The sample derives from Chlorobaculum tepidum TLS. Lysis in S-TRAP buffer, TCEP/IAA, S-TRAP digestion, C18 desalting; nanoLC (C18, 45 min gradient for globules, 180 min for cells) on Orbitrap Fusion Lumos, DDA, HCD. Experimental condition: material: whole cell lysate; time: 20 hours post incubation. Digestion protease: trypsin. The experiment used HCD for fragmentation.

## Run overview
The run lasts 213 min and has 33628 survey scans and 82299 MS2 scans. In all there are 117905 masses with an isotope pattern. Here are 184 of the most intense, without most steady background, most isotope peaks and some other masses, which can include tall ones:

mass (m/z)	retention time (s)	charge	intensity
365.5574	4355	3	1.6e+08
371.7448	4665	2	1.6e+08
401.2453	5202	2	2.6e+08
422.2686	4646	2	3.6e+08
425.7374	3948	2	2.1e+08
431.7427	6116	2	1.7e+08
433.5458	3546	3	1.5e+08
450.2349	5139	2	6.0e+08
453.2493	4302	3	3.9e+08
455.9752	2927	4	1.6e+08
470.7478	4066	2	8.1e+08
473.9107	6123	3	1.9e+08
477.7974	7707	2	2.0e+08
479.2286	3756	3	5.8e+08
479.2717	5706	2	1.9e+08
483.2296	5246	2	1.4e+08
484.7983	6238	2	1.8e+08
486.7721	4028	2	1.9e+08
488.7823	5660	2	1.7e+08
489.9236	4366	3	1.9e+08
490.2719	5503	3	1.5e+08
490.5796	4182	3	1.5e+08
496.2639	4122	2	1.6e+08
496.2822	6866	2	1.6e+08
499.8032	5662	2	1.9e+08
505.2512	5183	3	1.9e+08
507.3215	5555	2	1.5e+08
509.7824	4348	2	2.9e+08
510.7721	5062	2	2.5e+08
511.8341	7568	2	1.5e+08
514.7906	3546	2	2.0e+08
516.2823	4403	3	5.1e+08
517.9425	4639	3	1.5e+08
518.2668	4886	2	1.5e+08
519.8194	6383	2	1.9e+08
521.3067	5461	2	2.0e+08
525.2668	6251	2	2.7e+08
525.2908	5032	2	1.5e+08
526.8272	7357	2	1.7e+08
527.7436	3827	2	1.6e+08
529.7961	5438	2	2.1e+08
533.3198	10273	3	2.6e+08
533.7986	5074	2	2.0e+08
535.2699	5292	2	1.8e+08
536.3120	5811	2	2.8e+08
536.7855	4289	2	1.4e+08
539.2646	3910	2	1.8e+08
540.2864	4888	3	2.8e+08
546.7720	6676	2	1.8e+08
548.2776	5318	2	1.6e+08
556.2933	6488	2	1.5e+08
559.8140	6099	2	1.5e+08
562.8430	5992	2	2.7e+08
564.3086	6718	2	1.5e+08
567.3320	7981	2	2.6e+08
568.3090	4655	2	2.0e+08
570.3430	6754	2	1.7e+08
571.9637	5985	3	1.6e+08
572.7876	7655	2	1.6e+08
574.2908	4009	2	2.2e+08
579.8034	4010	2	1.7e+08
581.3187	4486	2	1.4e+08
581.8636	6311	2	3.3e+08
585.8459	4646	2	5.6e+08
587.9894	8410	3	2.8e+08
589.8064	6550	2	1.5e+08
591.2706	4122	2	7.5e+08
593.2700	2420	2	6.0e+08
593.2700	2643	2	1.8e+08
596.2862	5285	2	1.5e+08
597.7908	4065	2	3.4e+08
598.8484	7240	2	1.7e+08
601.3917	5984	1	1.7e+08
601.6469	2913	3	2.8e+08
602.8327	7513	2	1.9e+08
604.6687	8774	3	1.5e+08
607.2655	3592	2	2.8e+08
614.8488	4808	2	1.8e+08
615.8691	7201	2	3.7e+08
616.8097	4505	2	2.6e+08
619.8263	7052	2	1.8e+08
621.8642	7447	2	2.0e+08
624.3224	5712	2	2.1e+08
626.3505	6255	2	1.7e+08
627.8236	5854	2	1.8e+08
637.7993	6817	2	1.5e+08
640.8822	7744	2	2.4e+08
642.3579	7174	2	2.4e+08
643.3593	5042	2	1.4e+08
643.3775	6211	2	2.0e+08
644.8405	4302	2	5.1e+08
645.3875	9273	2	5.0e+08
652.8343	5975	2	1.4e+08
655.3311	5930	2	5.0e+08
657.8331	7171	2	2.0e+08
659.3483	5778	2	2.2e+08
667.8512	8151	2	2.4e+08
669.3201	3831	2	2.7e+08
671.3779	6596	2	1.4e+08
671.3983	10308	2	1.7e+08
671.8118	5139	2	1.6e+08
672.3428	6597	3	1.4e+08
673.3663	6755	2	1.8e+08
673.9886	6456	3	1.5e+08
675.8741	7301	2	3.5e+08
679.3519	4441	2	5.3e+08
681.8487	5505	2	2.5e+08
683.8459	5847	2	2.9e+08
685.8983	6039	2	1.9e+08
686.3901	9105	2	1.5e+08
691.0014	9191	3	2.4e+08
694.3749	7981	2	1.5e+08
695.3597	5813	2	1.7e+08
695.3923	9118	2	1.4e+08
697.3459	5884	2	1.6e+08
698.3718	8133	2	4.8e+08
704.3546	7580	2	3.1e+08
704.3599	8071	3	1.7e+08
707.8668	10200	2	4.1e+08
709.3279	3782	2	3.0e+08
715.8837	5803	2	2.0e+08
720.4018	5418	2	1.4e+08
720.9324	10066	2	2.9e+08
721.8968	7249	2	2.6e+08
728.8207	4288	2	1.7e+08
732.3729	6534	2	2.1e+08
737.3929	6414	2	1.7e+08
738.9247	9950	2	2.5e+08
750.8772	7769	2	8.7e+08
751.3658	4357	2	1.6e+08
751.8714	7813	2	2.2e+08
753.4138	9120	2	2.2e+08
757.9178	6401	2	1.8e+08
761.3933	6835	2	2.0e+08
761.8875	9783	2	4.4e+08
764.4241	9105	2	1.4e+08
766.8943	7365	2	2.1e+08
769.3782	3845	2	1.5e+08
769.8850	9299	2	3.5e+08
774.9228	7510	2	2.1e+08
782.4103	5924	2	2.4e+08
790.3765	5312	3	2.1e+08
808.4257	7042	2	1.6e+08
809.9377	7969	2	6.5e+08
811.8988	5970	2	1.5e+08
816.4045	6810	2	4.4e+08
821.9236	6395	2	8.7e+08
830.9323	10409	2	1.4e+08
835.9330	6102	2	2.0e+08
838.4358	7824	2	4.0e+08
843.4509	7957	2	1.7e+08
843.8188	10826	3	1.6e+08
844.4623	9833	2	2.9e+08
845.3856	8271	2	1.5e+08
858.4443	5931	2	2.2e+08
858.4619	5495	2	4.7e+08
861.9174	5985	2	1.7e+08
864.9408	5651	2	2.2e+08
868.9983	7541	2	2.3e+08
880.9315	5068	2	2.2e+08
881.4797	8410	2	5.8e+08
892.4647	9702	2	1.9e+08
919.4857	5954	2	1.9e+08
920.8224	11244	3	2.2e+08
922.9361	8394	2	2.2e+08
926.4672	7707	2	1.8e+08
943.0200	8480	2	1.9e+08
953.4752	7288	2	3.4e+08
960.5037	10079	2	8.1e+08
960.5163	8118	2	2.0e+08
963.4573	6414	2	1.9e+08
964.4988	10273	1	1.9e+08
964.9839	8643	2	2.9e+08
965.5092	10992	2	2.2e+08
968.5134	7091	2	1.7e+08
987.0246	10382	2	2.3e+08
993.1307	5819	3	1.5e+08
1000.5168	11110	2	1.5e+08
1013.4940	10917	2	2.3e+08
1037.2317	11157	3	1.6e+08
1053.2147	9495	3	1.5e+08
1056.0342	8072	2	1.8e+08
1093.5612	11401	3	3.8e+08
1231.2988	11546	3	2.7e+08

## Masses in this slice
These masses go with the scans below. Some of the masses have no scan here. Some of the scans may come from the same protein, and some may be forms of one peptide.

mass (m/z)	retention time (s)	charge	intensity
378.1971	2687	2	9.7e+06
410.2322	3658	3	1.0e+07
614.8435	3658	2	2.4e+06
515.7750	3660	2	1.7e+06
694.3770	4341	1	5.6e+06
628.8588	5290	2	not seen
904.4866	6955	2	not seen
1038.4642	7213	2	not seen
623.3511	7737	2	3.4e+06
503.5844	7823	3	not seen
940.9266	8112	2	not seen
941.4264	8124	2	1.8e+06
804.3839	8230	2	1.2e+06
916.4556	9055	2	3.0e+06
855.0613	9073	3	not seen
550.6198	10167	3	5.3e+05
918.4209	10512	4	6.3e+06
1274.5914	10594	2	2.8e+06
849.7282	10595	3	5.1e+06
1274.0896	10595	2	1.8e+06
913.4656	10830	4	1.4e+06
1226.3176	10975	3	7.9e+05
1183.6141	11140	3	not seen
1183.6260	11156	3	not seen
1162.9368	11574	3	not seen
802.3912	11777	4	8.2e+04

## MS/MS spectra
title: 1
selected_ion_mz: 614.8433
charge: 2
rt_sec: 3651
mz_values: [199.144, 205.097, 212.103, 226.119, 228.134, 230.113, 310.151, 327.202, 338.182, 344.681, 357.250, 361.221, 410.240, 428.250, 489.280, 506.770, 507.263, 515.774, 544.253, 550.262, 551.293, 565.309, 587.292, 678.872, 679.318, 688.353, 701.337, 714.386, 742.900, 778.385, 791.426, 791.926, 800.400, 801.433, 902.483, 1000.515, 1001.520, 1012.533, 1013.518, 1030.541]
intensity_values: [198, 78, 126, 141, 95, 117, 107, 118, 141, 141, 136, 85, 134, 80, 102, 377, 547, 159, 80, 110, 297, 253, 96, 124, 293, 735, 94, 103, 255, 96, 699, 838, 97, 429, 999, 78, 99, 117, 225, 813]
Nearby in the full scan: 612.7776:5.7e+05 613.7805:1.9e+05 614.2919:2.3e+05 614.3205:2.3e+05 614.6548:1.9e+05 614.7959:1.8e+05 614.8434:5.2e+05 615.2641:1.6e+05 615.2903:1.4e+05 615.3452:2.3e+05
Possible peptides:
1. VVQTIHNVYR | 99%
From: Glycogen synthase (glgA, Q8KAY6)
Ion assignments:
338.18 y2+ +YR
551.29 y4+ +NV
688.35 y5+ +H
344.68 y5++
801.43 y6+ +I
902.48 y7+ +T
1030.54 y8+ +Q
515.77 y8++
565.31 y9++ +V
199.14 b2+ +VV
327.20 b3+ +Q
428.25 b4+ +T
1012.53 y8-H2O+
1013.52 y8-NH3+
506.77 y8-H2O++
507.26 y8-NH3++
410.24 b4-H2O+
212.10 int(QT-H2O)
228.13 int(VQ)
230.11 int(QT)

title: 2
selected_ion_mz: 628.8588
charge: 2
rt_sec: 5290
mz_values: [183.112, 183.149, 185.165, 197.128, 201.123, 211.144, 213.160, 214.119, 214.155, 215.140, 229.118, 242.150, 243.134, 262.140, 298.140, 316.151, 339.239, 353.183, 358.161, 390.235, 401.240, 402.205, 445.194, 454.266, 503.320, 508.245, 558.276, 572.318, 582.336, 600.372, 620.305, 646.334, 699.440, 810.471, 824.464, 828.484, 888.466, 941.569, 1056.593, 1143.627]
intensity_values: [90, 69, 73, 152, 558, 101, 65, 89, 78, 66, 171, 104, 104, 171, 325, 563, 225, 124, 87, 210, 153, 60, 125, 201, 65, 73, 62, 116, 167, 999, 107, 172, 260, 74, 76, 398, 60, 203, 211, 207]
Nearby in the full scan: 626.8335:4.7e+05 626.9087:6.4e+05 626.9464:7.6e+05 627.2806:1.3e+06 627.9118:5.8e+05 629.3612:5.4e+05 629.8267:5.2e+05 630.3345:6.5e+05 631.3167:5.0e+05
Possible peptides:
1. LSDIEVPLKDK | 99%
From: Glycogen synthase (glgA, Q8KAY6)
Ion assignments:
262.14 y2+ +DK
390.24 y3+ +K
503.32 y4+ +L
600.37 y5+ +P
699.44 y6+ +V
828.48 y7+ +E
941.57 y8+ +I
1056.59 y9+ +D
1143.63 y10+ +S
572.32 y10++
201.12 b2+ +LS
316.15 b3+ +D
558.28 b5+ +IE
810.47 y7-H2O+
183.11 b2-H2O+
298.14 b3-H2O+
183.15 int(PL-CO)
197.13 int(VP)
211.14 int(PL)
215.14 int(IE-CO)
229.12 int(DI)
243.13 int(IE)
339.24 int(PLK)
358.16 int(DIE)
445.19 int(SDIE)
454.27 int(PLKD)

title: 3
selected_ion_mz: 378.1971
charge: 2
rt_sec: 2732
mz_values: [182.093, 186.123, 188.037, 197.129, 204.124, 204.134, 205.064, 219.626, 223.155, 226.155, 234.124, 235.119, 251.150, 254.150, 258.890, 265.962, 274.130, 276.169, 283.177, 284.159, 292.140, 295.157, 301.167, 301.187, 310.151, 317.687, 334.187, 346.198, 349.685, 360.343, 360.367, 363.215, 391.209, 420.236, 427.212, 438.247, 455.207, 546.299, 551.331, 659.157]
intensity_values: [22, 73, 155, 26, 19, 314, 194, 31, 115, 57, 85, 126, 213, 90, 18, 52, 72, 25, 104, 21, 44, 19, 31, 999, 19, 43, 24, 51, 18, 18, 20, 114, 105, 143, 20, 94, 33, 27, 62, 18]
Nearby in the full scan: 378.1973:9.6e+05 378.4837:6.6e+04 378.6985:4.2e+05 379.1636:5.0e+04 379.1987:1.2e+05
Possible peptides: unassigned

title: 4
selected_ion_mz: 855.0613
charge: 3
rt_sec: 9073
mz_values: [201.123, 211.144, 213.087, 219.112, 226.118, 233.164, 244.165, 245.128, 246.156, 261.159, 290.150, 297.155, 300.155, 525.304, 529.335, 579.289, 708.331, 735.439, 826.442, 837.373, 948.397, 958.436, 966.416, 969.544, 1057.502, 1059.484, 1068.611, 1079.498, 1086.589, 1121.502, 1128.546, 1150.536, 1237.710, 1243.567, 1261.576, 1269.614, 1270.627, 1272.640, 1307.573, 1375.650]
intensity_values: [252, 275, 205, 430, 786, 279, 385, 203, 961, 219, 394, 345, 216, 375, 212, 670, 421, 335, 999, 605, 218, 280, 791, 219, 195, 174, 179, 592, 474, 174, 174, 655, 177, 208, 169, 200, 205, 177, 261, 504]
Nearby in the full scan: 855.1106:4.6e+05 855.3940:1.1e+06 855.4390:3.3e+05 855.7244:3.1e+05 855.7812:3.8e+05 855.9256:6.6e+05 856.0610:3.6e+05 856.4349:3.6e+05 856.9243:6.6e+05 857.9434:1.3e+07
Possible peptides:
1. VSSLADYM(+15.99)ASFPQALEEEGFEAR | 90%
From: Glycogen synthase (glgA, Q8KAY6)
Ion assignments:
246.16 y2+ +AR
579.29 y5+ +GFE
290.15 y5++
708.33 y6+ +E
837.37 y7+ +E
966.42 y8+ +E
1079.50 y9+ +L
1150.54 y10+ +A
1375.65 y12+ +PQ
948.40 y8-H2O+
1261.58 y11-NH3+
201.12 int(SL)
226.12 int(PQ)
245.13 int(FP)
297.16 int(PQA)
300.16 int(LAD)

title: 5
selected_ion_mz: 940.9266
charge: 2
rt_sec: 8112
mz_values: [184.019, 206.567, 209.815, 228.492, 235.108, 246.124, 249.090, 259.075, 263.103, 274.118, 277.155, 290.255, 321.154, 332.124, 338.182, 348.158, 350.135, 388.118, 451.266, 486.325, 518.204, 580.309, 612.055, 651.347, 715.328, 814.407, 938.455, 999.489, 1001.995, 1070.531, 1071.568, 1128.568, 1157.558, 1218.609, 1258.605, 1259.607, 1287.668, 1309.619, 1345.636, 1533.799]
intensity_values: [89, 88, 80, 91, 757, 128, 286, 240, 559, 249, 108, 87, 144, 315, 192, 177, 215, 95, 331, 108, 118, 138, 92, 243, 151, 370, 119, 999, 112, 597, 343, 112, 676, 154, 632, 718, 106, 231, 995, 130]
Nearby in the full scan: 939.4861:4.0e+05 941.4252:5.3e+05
Possible peptides:
1. DFSWSTSAGQYAELYR | 99%
From: Glycogen synthase (glgA, Q8KAY6)
Ion assignments:
338.18 y2+ +YR
451.27 y3+ +L
580.31 y4+ +E
651.35 y5+ +A
814.41 y6+ +Y
999.49 y8+ +GQ
1070.53 y9+ +A
1157.56 y10+ +S
1258.61 y11+ +T
1345.64 y12+ +S
263.10 b2+ +DF
350.14 b3+ +S
321.15 y2-NH3+
332.12 b3-H2O+
518.20 b4-H2O+
235.11 a2+
246.12 int(SW-CO)
274.12 int(SW)
277.16 int(LY)
1259.61 y11+ isotope

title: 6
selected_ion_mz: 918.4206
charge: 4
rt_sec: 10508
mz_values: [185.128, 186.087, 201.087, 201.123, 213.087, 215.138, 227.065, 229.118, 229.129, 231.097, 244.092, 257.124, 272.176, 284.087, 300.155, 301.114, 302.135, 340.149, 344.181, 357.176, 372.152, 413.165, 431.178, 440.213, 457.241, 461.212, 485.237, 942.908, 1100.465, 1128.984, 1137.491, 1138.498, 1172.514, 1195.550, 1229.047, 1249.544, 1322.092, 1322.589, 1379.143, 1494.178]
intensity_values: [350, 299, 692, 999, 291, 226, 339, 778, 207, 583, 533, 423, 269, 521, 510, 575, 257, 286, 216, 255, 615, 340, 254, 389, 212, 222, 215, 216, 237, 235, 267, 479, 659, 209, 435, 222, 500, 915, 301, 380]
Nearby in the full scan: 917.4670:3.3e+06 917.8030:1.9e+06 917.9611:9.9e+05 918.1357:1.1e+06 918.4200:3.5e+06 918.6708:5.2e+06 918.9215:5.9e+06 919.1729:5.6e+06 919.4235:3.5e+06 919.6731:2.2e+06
Possible peptides: unknown

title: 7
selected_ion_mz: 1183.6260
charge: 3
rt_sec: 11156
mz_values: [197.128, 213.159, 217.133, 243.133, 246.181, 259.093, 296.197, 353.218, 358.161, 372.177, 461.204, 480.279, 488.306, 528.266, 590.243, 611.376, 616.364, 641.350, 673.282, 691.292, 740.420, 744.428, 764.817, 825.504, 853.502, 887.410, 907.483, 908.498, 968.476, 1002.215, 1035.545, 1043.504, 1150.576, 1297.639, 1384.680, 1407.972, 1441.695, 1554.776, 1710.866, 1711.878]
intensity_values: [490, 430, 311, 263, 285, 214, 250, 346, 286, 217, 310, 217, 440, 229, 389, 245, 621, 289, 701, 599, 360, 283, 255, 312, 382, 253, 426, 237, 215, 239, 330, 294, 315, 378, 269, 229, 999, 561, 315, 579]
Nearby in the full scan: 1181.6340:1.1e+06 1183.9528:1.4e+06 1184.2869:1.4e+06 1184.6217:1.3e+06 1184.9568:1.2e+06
Possible peptides:
1. VLLEEVGLPFSEETPVVGVIGSFDQYQGAEIVK | 90%
From: Glycogen synthase (glgA, Q8KAY6)
Ion assignments:
246.18 y2+ +VK
488.31 y4+ +EI
616.36 y6+ +GA
744.43 y7+ +Q
907.48 y8+ +Y
1035.55 y9+ +Q
1150.58 y10+ +D
1297.64 y11+ +F
1384.68 y12+ +S
1441.70 y13+ +G
1554.78 y14+ +I
1710.87 y16+ +GV
213.16 b2+ +VL
740.42 b7+
853.50 b8+ +L
825.50 a8+
197.13 int(PV)
243.13 int(LE)
259.09 int(EE)
296.20 int(PVV)
353.22 int(PVVG)
358.16 int(EEV)
372.18 int(LEE)
461.20 int(PFSE)
590.24 int(PFSEE)
691.29 int(PFSEET)
1711.88 y16+ isotope

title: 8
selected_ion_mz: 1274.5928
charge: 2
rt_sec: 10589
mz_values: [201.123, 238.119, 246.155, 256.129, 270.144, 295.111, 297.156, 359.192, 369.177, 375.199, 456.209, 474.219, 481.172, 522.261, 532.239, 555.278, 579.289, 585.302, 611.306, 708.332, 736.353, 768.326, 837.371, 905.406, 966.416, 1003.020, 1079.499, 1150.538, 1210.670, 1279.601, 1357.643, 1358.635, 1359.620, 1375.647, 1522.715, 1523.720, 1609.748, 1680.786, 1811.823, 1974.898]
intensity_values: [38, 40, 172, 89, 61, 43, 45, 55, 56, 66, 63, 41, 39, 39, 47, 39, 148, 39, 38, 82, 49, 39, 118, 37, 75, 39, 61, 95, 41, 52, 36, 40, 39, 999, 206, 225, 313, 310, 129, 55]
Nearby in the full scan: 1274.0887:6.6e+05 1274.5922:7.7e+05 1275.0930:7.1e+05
Possible peptides:
1. VSSLADYMASFPQALEEEGFEAR with an M+1 precursor | 99%
From: Glycogen synthase (glgA, Q8KAY6)
Ion assignments:
246.16 y2+ +AR
375.20 y3+ +E
522.26 y4+ +F
579.29 y5+ +G
708.33 y6+ +E
837.37 y7+ +E
966.42 y8+ +E
1079.50 y9+ +L
1150.54 y10+ +A
1375.65 y12+ +PQ
1522.72 y13+ +F
1609.75 y14+ +S
1680.79 y15+ +A
1811.82 y16+ +M
1974.90 y17+ +Y
736.35 b7+
1357.64 y12-H2O+
256.13 b3-H2O+
555.28 b6-H2O+
201.12 int(SL)
295.11 int(YM)
297.16 int(PQA)
359.19 int(SSLA)
481.17 int(ADYM)
1358.64 y12-H2O+ isotope
1523.72 y13+ isotope

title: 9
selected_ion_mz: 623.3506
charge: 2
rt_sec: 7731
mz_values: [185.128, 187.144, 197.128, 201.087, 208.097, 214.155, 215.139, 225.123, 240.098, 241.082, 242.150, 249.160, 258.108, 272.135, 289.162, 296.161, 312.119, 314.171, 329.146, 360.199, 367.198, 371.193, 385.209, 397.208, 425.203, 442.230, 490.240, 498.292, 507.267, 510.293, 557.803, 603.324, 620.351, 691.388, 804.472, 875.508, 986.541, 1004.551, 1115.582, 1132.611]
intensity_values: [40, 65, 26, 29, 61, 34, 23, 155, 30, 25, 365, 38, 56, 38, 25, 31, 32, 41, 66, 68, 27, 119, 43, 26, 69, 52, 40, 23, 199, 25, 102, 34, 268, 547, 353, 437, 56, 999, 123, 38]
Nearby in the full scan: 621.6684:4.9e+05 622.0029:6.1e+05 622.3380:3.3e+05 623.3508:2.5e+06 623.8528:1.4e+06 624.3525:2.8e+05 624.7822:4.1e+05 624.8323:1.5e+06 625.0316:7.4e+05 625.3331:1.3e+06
Possible peptides:
1. LQEALALFANR | 99%
From: Glycogen synthase (glgA, Q8KAY6)
Ion assignments:
289.16 y2+ +NR
360.20 y3+ +A
507.27 y4+ +F
620.35 y5+ +L
691.39 y6+ +A
804.47 y7+ +L
875.51 y8+ +A
1004.55 y9+ +E
1132.61 y10+ +Q
242.15 b2+ +LQ
371.19 b3+ +E
442.23 b4+ +A
272.14 y2-NH3+
490.24 y4-NH3+
603.32 y5-NH3+
986.54 y9-H2O+
1115.58 y10-NH3+
557.80 y10-H2O++
225.12 b2-NH3+
425.20 b4-NH3+
214.16 a2+
185.13 int(AL)
201.09 int(EA)
240.10 int(QE-H2O)
258.11 int(QE)
296.16 int(EAL-H2O)
314.17 int(EAL)
329.15 int(QEA)
385.21 int(EALA)

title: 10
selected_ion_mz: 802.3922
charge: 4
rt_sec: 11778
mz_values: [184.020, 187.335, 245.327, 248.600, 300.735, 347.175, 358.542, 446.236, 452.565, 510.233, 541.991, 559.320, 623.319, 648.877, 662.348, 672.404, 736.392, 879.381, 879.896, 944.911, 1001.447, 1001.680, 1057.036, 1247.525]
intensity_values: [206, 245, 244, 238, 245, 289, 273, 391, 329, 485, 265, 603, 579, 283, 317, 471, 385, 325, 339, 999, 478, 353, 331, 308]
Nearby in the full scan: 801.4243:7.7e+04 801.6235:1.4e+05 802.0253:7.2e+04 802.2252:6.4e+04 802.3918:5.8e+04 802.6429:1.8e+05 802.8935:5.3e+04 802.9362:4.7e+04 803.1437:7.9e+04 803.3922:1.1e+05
Possible peptides:
1. M(+15.99)AFRPEFTDAFYHQMIAGLDILLM(+15.99)TSR | 50%
2. MAFRPEFTDAFYHQM(+15.99)IAGLDILLM(+15.99)TSR | 5%
The peaks do not settle the modification site.
From: Glycogen synthase (glgA, Q8KAY6), if the peptide is right
Ion assignments, taking the likeliest candidate:
510.23 y4+
623.32 y5+ +L
736.39 y6+ +L
879.38 b14++
944.91 b15++ +M
1001.45 b16++ +I
446.24 y4-CH4SO+
559.32 y5-CH4SO+
672.40 y6-CH4SO+

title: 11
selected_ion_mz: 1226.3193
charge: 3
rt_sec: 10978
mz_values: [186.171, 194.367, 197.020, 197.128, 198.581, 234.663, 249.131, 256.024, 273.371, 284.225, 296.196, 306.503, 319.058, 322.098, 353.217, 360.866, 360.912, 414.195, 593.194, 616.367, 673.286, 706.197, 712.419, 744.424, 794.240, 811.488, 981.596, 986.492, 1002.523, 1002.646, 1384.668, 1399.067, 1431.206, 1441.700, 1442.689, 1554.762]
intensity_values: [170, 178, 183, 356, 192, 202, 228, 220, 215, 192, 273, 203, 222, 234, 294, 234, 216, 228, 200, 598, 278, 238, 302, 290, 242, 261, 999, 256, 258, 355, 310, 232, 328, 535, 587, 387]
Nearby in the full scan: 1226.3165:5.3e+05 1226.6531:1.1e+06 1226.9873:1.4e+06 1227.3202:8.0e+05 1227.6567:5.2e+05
Relative to scan 7, this peptide measures about 128.08 Da heavier. The peaks in common include that scan's y6+, y7+, y12+, y13+ and y14+. Shifted by that mass: scan 7's b8+ to 981.60 (b9+ here).
Possible peptides:
1. KVLLEEVGLPFSEETPVVGVIGSFDQYQGAEIVK | 60%
From: Glycogen synthase (glgA, Q8KAY6), if the peptide is right
Ion assignments:
616.37 y6+
744.42 y7+ +Q
1384.67 y12+
1441.70 y13+ +G
1554.76 y14+ +I
712.42 b6+
811.49 b7+ +V
981.60 b9+ +GL
296.20 int(PVV)
353.22 int(PVVG)

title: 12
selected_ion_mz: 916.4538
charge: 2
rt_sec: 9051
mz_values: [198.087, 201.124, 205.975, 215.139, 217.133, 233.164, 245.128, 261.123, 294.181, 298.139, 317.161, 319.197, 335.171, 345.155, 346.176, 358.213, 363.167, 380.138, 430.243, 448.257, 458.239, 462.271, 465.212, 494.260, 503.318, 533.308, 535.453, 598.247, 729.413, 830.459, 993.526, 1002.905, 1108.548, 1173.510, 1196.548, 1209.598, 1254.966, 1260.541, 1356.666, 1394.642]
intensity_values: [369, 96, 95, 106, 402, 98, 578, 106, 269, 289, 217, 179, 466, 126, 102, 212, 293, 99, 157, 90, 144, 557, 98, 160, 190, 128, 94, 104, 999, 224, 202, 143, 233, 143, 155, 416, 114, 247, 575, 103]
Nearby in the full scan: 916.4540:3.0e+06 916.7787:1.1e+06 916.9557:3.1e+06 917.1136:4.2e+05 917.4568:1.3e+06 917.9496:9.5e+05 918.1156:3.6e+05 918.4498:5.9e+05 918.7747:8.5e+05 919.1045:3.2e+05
Possible peptides:
1. GTGFIFTDYTPEALTAK | 90%
From: Glycogen synthase (glgA, Q8KAY6)
Ion assignments:
319.20 y3+ +TAK
503.32 y5+ +AL
729.41 y7+ +PE
830.46 y8+ +T
993.53 y9+ +Y
1108.55 y10+ +D
1209.60 y11+ +T
1356.67 y12+ +F
363.17 b4+
201.12 y2-NH3+
198.09 b3-H2O+
345.16 b4-H2O+
458.24 b5-H2O+
335.17 a4+
215.14 int(LT)
298.14 int(PEA)

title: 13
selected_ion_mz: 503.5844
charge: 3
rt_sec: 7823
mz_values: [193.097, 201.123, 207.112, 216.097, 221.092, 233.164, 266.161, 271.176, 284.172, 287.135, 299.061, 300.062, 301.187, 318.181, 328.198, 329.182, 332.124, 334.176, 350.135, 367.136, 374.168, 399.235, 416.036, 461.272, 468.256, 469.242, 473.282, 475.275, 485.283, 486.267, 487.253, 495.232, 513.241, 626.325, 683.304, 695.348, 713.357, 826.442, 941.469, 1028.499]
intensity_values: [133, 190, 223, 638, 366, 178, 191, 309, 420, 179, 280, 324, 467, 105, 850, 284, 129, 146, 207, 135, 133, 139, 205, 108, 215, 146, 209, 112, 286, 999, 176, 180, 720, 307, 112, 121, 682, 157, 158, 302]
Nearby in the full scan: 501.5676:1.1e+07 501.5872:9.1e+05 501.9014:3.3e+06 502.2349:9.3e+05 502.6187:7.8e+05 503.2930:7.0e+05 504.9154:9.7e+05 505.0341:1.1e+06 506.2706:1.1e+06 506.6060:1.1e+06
Possible peptides:
1. YGLFSDISLGGDHK | 99%
From: Glycogen synthase (glgA, Q8KAY6)
Ion assignments:
284.17 y2+ +HK
513.24 y5+ +GGD
626.33 y6+ +L
713.36 y7+ +S
826.44 y8+ +I
941.47 y9+ +D
1028.50 y10+ +S
221.09 b2+ +YG
334.18 b3+ +L
683.30 b6+ +FSD
266.16 y2-H2O+
495.23 y5-H2O+
695.35 y7-H2O+
193.10 a2+
318.18 int(GLF)
332.12 int(FSD-H2O)
350.14 int(FSD)
367.14 int(GGDH)

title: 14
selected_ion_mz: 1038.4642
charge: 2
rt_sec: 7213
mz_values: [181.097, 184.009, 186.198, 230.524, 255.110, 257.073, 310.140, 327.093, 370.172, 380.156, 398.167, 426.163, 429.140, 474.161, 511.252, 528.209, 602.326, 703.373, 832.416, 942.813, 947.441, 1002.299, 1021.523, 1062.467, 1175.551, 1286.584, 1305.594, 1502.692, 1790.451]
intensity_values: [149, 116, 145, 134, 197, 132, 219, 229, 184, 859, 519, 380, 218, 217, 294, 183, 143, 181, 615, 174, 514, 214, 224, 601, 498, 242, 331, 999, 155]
Possible peptides: unknown

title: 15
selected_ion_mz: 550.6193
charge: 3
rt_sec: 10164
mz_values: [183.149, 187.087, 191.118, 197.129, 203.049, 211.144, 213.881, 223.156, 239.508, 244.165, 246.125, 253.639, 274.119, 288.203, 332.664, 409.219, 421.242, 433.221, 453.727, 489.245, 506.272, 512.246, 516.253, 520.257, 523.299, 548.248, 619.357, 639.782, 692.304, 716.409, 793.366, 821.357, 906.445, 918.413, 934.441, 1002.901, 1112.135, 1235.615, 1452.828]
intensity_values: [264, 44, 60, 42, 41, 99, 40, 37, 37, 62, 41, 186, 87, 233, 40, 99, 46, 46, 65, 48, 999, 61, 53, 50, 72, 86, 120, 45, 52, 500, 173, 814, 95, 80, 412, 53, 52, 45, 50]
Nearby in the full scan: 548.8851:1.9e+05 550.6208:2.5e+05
Possible peptides:
1. SWDRFEIPLPFSR | 99%
From: DUF374 domain-containing protein (CT1675, Q8KBV7)
Ion assignments:
409.22 y3+ +FSR
506.27 y4+ +P
253.64 y4++
619.36 y5+ +L
716.41 y6+ +P
421.24 y10+++
274.12 b2+ +SW
821.36 b6+
934.44 b7+ +I
516.25 b8++ +P
489.25 y4-NH3+
246.13 a2+
793.37 a6+
906.45 a7+
183.15 int(IP-CO)
211.14 int(IP)
433.22 int(RFE)
548.25 int(DRFE)

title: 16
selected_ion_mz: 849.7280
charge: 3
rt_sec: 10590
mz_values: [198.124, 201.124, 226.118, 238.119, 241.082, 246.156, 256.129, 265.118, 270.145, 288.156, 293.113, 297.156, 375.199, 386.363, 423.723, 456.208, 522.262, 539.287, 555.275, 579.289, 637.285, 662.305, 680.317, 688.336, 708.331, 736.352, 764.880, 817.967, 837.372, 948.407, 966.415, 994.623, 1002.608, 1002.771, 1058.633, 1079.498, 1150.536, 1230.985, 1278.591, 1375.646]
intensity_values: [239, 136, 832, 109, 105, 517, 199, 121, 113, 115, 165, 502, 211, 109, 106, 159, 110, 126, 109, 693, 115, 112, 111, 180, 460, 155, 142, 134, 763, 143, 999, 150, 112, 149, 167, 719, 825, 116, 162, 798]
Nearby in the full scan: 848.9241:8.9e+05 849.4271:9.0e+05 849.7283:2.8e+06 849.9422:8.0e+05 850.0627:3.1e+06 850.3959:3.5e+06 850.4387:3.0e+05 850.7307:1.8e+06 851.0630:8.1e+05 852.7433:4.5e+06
Compared with scan 4, the neutral mass is about 16.00 Da lighter. The peaks in common include scan 4's y2+, y5+, y6+, y7+, y8+, y9+, y10+ and y12+.
Possible peptides:
1. VSSLADYMASFPQALEEEGFEAR | 99%
From: Glycogen synthase (glgA, Q8KAY6)
Ion assignments:
246.16 y2+ +AR
375.20 y3+ +E
522.26 y4+ +F
579.29 y5+ +G
708.33 y6+ +E
837.37 y7+ +E
966.42 y8+ +E
1079.50 y9+ +L
1150.54 y10+ +A
1278.59 y11+ +Q
1375.65 y12+ +P
736.35 b7+
948.41 y8-H2O+
256.13 b3-H2O+
555.28 b6-H2O+
198.12 int(PQ-CO)
201.12 int(SL)
226.12 int(PQ)
270.15 int(SSL-H2O)
288.16 int(SSL)
297.16 int(PQA)

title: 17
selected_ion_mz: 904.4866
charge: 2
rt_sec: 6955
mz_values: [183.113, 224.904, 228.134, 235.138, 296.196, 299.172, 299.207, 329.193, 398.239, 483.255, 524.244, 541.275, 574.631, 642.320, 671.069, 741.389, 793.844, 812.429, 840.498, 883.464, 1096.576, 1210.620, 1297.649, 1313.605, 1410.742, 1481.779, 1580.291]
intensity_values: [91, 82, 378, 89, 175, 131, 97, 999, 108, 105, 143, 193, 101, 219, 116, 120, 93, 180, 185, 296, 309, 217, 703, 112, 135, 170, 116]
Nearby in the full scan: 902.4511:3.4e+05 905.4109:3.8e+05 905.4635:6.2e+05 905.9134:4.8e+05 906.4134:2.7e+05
Possible peptides:
1. GIGVALSNGGVAAVTPDGPR | 99%
From: DUF374 domain-containing protein (CT1675, Q8KBV7)
Ion assignments:
329.19 y3+ +GPR
541.28 y5+ +PD
642.32 y6+ +T
741.39 y7+ +V
812.43 y8+ +A
883.46 y9+ +A
1096.58 y12+ +GGV
1210.62 y13+ +N
1297.65 y14+ +S
1410.74 y15+ +L
1481.78 y16+ +A
228.13 b3+ +GIG
398.24 b5+ +VA
524.24 y5-NH3+
483.26 y10-NH3++
299.17 int(GVAA)

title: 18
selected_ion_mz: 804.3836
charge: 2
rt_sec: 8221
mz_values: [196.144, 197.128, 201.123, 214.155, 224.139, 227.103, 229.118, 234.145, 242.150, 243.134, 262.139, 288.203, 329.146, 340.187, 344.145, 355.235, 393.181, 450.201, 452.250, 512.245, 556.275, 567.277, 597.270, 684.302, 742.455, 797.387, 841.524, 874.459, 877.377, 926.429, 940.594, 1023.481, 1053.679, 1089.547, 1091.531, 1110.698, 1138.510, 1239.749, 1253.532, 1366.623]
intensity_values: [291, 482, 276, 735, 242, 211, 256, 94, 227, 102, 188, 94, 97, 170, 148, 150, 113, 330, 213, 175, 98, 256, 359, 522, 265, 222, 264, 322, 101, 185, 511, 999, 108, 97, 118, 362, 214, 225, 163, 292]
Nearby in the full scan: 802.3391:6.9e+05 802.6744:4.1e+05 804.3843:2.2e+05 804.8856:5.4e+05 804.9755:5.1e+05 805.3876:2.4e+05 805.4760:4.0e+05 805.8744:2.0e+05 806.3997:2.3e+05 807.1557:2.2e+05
Possible peptides:
1. QLLDDPELSFGMDK | 99%
From: Glycogen synthase (glgA, Q8KAY6)
Ion assignments:
262.14 y2+ +DK
393.18 y3+ +M
450.20 y4+ +G
597.27 y5+ +F
684.30 y6+ +S
797.39 y7+ +L
926.43 y8+ +E
1023.48 y9+ +P
512.25 y9++
1138.51 y10+ +D
1253.53 y11+ +D
1366.62 y12+ +L
242.15 b2+ +QL
355.24 b3+ +L
224.14 b2-H2O+
452.25 b4-H2O+
567.28 b5-H2O+
214.16 a2+
201.12 int(LS)
227.10 int(PE)
229.12 int(LD)
243.13 int(EL)
340.19 int(PEL)
344.15 int(LDD)

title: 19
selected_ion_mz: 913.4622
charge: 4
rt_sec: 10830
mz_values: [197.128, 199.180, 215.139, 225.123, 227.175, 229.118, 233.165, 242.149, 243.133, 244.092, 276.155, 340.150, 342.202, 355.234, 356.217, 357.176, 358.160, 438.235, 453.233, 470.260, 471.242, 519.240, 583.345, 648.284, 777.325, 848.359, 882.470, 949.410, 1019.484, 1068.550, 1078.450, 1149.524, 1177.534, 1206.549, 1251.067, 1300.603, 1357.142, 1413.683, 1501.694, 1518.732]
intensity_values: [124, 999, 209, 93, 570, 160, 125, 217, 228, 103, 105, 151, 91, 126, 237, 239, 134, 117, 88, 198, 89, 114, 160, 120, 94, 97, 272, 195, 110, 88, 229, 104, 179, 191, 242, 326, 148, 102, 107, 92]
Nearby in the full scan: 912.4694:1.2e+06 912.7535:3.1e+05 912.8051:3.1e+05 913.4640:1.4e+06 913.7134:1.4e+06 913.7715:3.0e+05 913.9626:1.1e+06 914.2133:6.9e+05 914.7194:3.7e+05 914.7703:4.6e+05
Possible peptides:
1. LLELDIQLIVFGSGDKEFDQALKETAEENEEK | 99%
From: Glycogen synthase (glgA, Q8KAY6)
Ion assignments:
276.16 y2+ +EK
519.24 y4+ +NE
648.28 y5+ +E
777.33 y6+ +E
848.36 y7+ +A
949.41 y8+ +T
1078.45 y9+ +E
1206.55 y10+ +K
1518.73 y13+ +QAL
1019.48 y17++
1177.53 y21++
1251.07 y22++ +F
1300.60 y23++ +V
1357.14 y24++ +I
1413.68 y25++ +L
227.18 b2+ +LL
356.22 b3+ +E
1501.69 y13-NH3+
199.18 a2+
215.14 int(LE-CO)
225.12 int(LE-H2O)
229.12 int(LD)
242.15 int(IQ)
243.13 int(LE)
244.09 int(DQ)
340.15 int(ELD-H2O)
342.20 int(LDI)
355.23 int(IQL)
357.18 int(DIQ)
358.16 int(ELD)
470.26 int(LDIQ)
471.24 int(LELD)

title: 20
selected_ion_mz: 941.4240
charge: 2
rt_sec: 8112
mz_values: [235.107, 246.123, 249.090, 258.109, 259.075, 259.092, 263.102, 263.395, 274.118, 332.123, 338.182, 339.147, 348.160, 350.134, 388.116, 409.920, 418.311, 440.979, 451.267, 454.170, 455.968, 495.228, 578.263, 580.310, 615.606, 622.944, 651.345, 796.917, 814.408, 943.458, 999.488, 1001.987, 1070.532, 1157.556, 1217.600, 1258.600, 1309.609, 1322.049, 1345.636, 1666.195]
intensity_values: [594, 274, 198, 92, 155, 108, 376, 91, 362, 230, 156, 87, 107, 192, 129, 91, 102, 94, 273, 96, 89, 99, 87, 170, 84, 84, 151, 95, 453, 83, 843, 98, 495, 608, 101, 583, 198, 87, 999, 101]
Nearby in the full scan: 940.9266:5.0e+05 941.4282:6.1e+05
Possible peptides:
1. DFSWSTSAGQYAELYR with an M+1 precursor | 99%
From: Glycogen synthase (glgA, Q8KAY6)
Ion assignments:
338.18 y2+ +YR
451.27 y3+ +L
580.31 y4+ +E
651.35 y5+ +A
814.41 y6+ +Y
999.49 y8+ +GQ
1070.53 y9+ +A
1157.56 y10+ +S
1258.60 y11+ +T
1345.64 y12+ +S
263.10 b2+ +DF
350.13 b3+ +S
332.12 b3-H2O+
235.11 a2+
246.12 int(SW-CO)
274.12 int(SW)

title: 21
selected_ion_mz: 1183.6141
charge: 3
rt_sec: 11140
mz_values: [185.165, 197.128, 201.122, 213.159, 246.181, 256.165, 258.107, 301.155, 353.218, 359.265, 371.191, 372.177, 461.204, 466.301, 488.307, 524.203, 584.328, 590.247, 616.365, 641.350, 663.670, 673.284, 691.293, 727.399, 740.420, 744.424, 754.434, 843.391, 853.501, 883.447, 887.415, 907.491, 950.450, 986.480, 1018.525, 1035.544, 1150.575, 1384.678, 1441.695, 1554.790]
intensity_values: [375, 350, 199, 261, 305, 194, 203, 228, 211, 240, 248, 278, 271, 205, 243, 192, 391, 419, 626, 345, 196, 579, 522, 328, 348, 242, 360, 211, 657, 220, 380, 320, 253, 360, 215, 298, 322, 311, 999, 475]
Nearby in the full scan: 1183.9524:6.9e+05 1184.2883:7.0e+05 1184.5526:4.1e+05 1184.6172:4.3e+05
Same precursor as scan 7 and at about the same time. Shared peaks include scan 7's y6+, y7+, y8+, y9+, y10+, y12+, y13+ and y14+.
Possible peptides:
1. VLLEEVGLPFSEETPVVGVIGSFDQYQGAEIVK | 90%
From: Glycogen synthase (glgA, Q8KAY6)
Ion assignments:
246.18 y2+ +VK
359.27 y3+ +I
488.31 y4+ +E
616.37 y6+ +GA
744.42 y7+ +Q
907.49 y8+ +Y
1035.54 y9+ +Q
1150.58 y10+ +D
1384.68 y12+ +SF
1441.70 y13+ +G
1554.79 y14+ +I
213.16 b2+ +VL
584.33 b5+ +LEE
740.42 b7+ +VG
853.50 b8+ +L
727.40 y7-NH3+
1018.53 y9-NH3+
185.17 a2+
197.13 int(PV)
256.17 int(VVG)
258.11 int(GAE)
353.22 int(PVVG)
371.19 int(GAEI)
372.18 int(LEE)
461.20 int(PFSE)
590.25 int(PFSEE)
691.29 int(PFSEET)

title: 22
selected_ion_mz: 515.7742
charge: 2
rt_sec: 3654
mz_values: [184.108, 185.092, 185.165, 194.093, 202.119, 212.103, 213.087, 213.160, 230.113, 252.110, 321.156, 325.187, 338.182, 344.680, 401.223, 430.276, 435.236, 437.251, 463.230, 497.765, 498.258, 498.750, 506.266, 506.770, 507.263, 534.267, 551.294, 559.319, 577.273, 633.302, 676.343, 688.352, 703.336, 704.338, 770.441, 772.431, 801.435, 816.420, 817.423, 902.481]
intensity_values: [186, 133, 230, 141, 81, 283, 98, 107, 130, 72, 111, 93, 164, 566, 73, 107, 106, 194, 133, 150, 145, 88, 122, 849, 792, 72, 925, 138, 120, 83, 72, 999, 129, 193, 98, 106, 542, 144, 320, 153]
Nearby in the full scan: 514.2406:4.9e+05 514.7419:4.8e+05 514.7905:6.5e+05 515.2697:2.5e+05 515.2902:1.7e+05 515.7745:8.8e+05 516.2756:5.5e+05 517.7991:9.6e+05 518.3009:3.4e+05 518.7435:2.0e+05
Relative to scan 1, this peptide measures about 198.14 Da lighter. The peaks in common include that scan's y2+, y4+, y5+, y5++, y6+ and y7+. Shifted by that mass: that scan's b4+ to 230.11 (b2+ here).
Possible peptides:
1. QTIHNVYR | 99%
From: Glycogen synthase (glgA, Q8KAY6)
Ion assignments:
338.18 y2+ +YR
437.25 y3+ +V
551.29 y4+ +N
688.35 y5+ +H
344.68 y5++
801.44 y6+ +I
401.22 y6++
902.48 y7+ +T
230.11 b2+ +QT
321.16 y2-NH3+
534.27 y4-NH3+
212.10 b2-H2O+
213.09 b2-NH3+
325.19 b3-H2O+
463.23 b4-NH3+
577.27 b5-NH3+
676.34 b6-NH3+
202.12 a2+
506.77 precursor-H2O++
507.26 precursor-NH3++
252.11 int(HN)

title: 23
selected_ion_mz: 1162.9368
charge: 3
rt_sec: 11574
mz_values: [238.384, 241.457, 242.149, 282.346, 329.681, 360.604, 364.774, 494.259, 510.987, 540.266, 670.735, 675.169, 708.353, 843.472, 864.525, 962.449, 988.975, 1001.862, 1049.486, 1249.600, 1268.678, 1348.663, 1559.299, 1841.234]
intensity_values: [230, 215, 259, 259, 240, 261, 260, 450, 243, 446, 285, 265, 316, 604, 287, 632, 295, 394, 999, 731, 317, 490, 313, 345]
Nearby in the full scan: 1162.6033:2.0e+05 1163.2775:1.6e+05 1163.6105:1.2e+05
Possible peptides: unidentified
Several fragments fit a peptide of similar m/z: IQGIGAGFVPDVLDVSLLDEVVTVSNDDAISTAR/3 at m/z 1162.61, with b2+ 242.15, b9+ 843.47, y9+ 962.45, y10+ 1049.49, y12+ 1249.60, y13+ 1348.66

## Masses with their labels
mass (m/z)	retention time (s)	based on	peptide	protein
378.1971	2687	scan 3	not assigned	-
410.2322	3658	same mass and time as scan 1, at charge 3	VVQTIHNVYR	glgA
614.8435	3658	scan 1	VVQTIHNVYR	glgA
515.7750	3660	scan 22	QTIHNVYR	glgA
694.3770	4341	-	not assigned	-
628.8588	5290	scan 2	LSDIEVPLKDK	glgA
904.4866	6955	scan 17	GIGVALSNGGVAAVTPDGPR	DUF374 domain-containing protein (Q8KBV7)
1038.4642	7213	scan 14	not assigned	-
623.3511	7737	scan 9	LQEALALFANR	glgA
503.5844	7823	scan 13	YGLFSDISLGGDHK	glgA
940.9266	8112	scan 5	DFSWSTSAGQYAELYR	glgA
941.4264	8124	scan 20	DFSWSTSAGQYAELYR with an M+1 precursor	glgA
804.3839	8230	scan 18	QLLDDPELSFGMDK	glgA
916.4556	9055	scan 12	GTGFIFTDYTPEALTAK	glgA
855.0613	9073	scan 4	VSSLADYM(+15.99)ASFPQALEEEGFEAR	glgA
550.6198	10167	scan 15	SWDRFEIPLPFSR	DUF374 domain-containing protein (Q8KBV7)
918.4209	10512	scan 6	not assigned	-
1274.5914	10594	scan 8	VSSLADYMASFPQALEEEGFEAR with an M+1 precursor	glgA
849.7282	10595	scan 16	VSSLADYMASFPQALEEEGFEAR	glgA
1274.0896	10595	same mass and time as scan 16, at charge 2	VSSLADYMASFPQALEEEGFEAR	glgA
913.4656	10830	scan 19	LLELDIQLIVFGSGDKEFDQALKETAEENEEK	glgA
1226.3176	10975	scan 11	KVLLEEVGLPFSEETPVVGVIGSFDQYQGAEIVK (uncertain)	glgA, if the peptide is right
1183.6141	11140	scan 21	VLLEEVGLPFSEETPVVGVIGSFDQYQGAEIVK	glgA
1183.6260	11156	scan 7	VLLEEVGLPFSEETPVVGVIGSFDQYQGAEIVK	glgA
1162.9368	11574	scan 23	not assigned	-
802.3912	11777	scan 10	M(+15.99)AFRPEFTDAFYHQMIAGLDILLM(+15.99)TSR (uncertain)	glgA, if the peptide is right

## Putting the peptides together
- Scans 1, 2, 4, 5, 7, 8, 9, 12, 13, 16, 18, 19, 20, 21 and 22: 11 peptides of Glycogen synthase (glgA, Q8KAY6). These scans cover residues 21-43, 65-75, 105-118, 174-183, 234-247, 294-326, 332-363, 428-455 and 469-484 of its 488 residues. Scans 10 and 11 may belong here too.
- Scans 15 and 17: 2 peptides of DUF374 domain-containing protein (CT1675, Q8KBV7). These scans cover residues 109-128 and 164-176 of its 209 residues.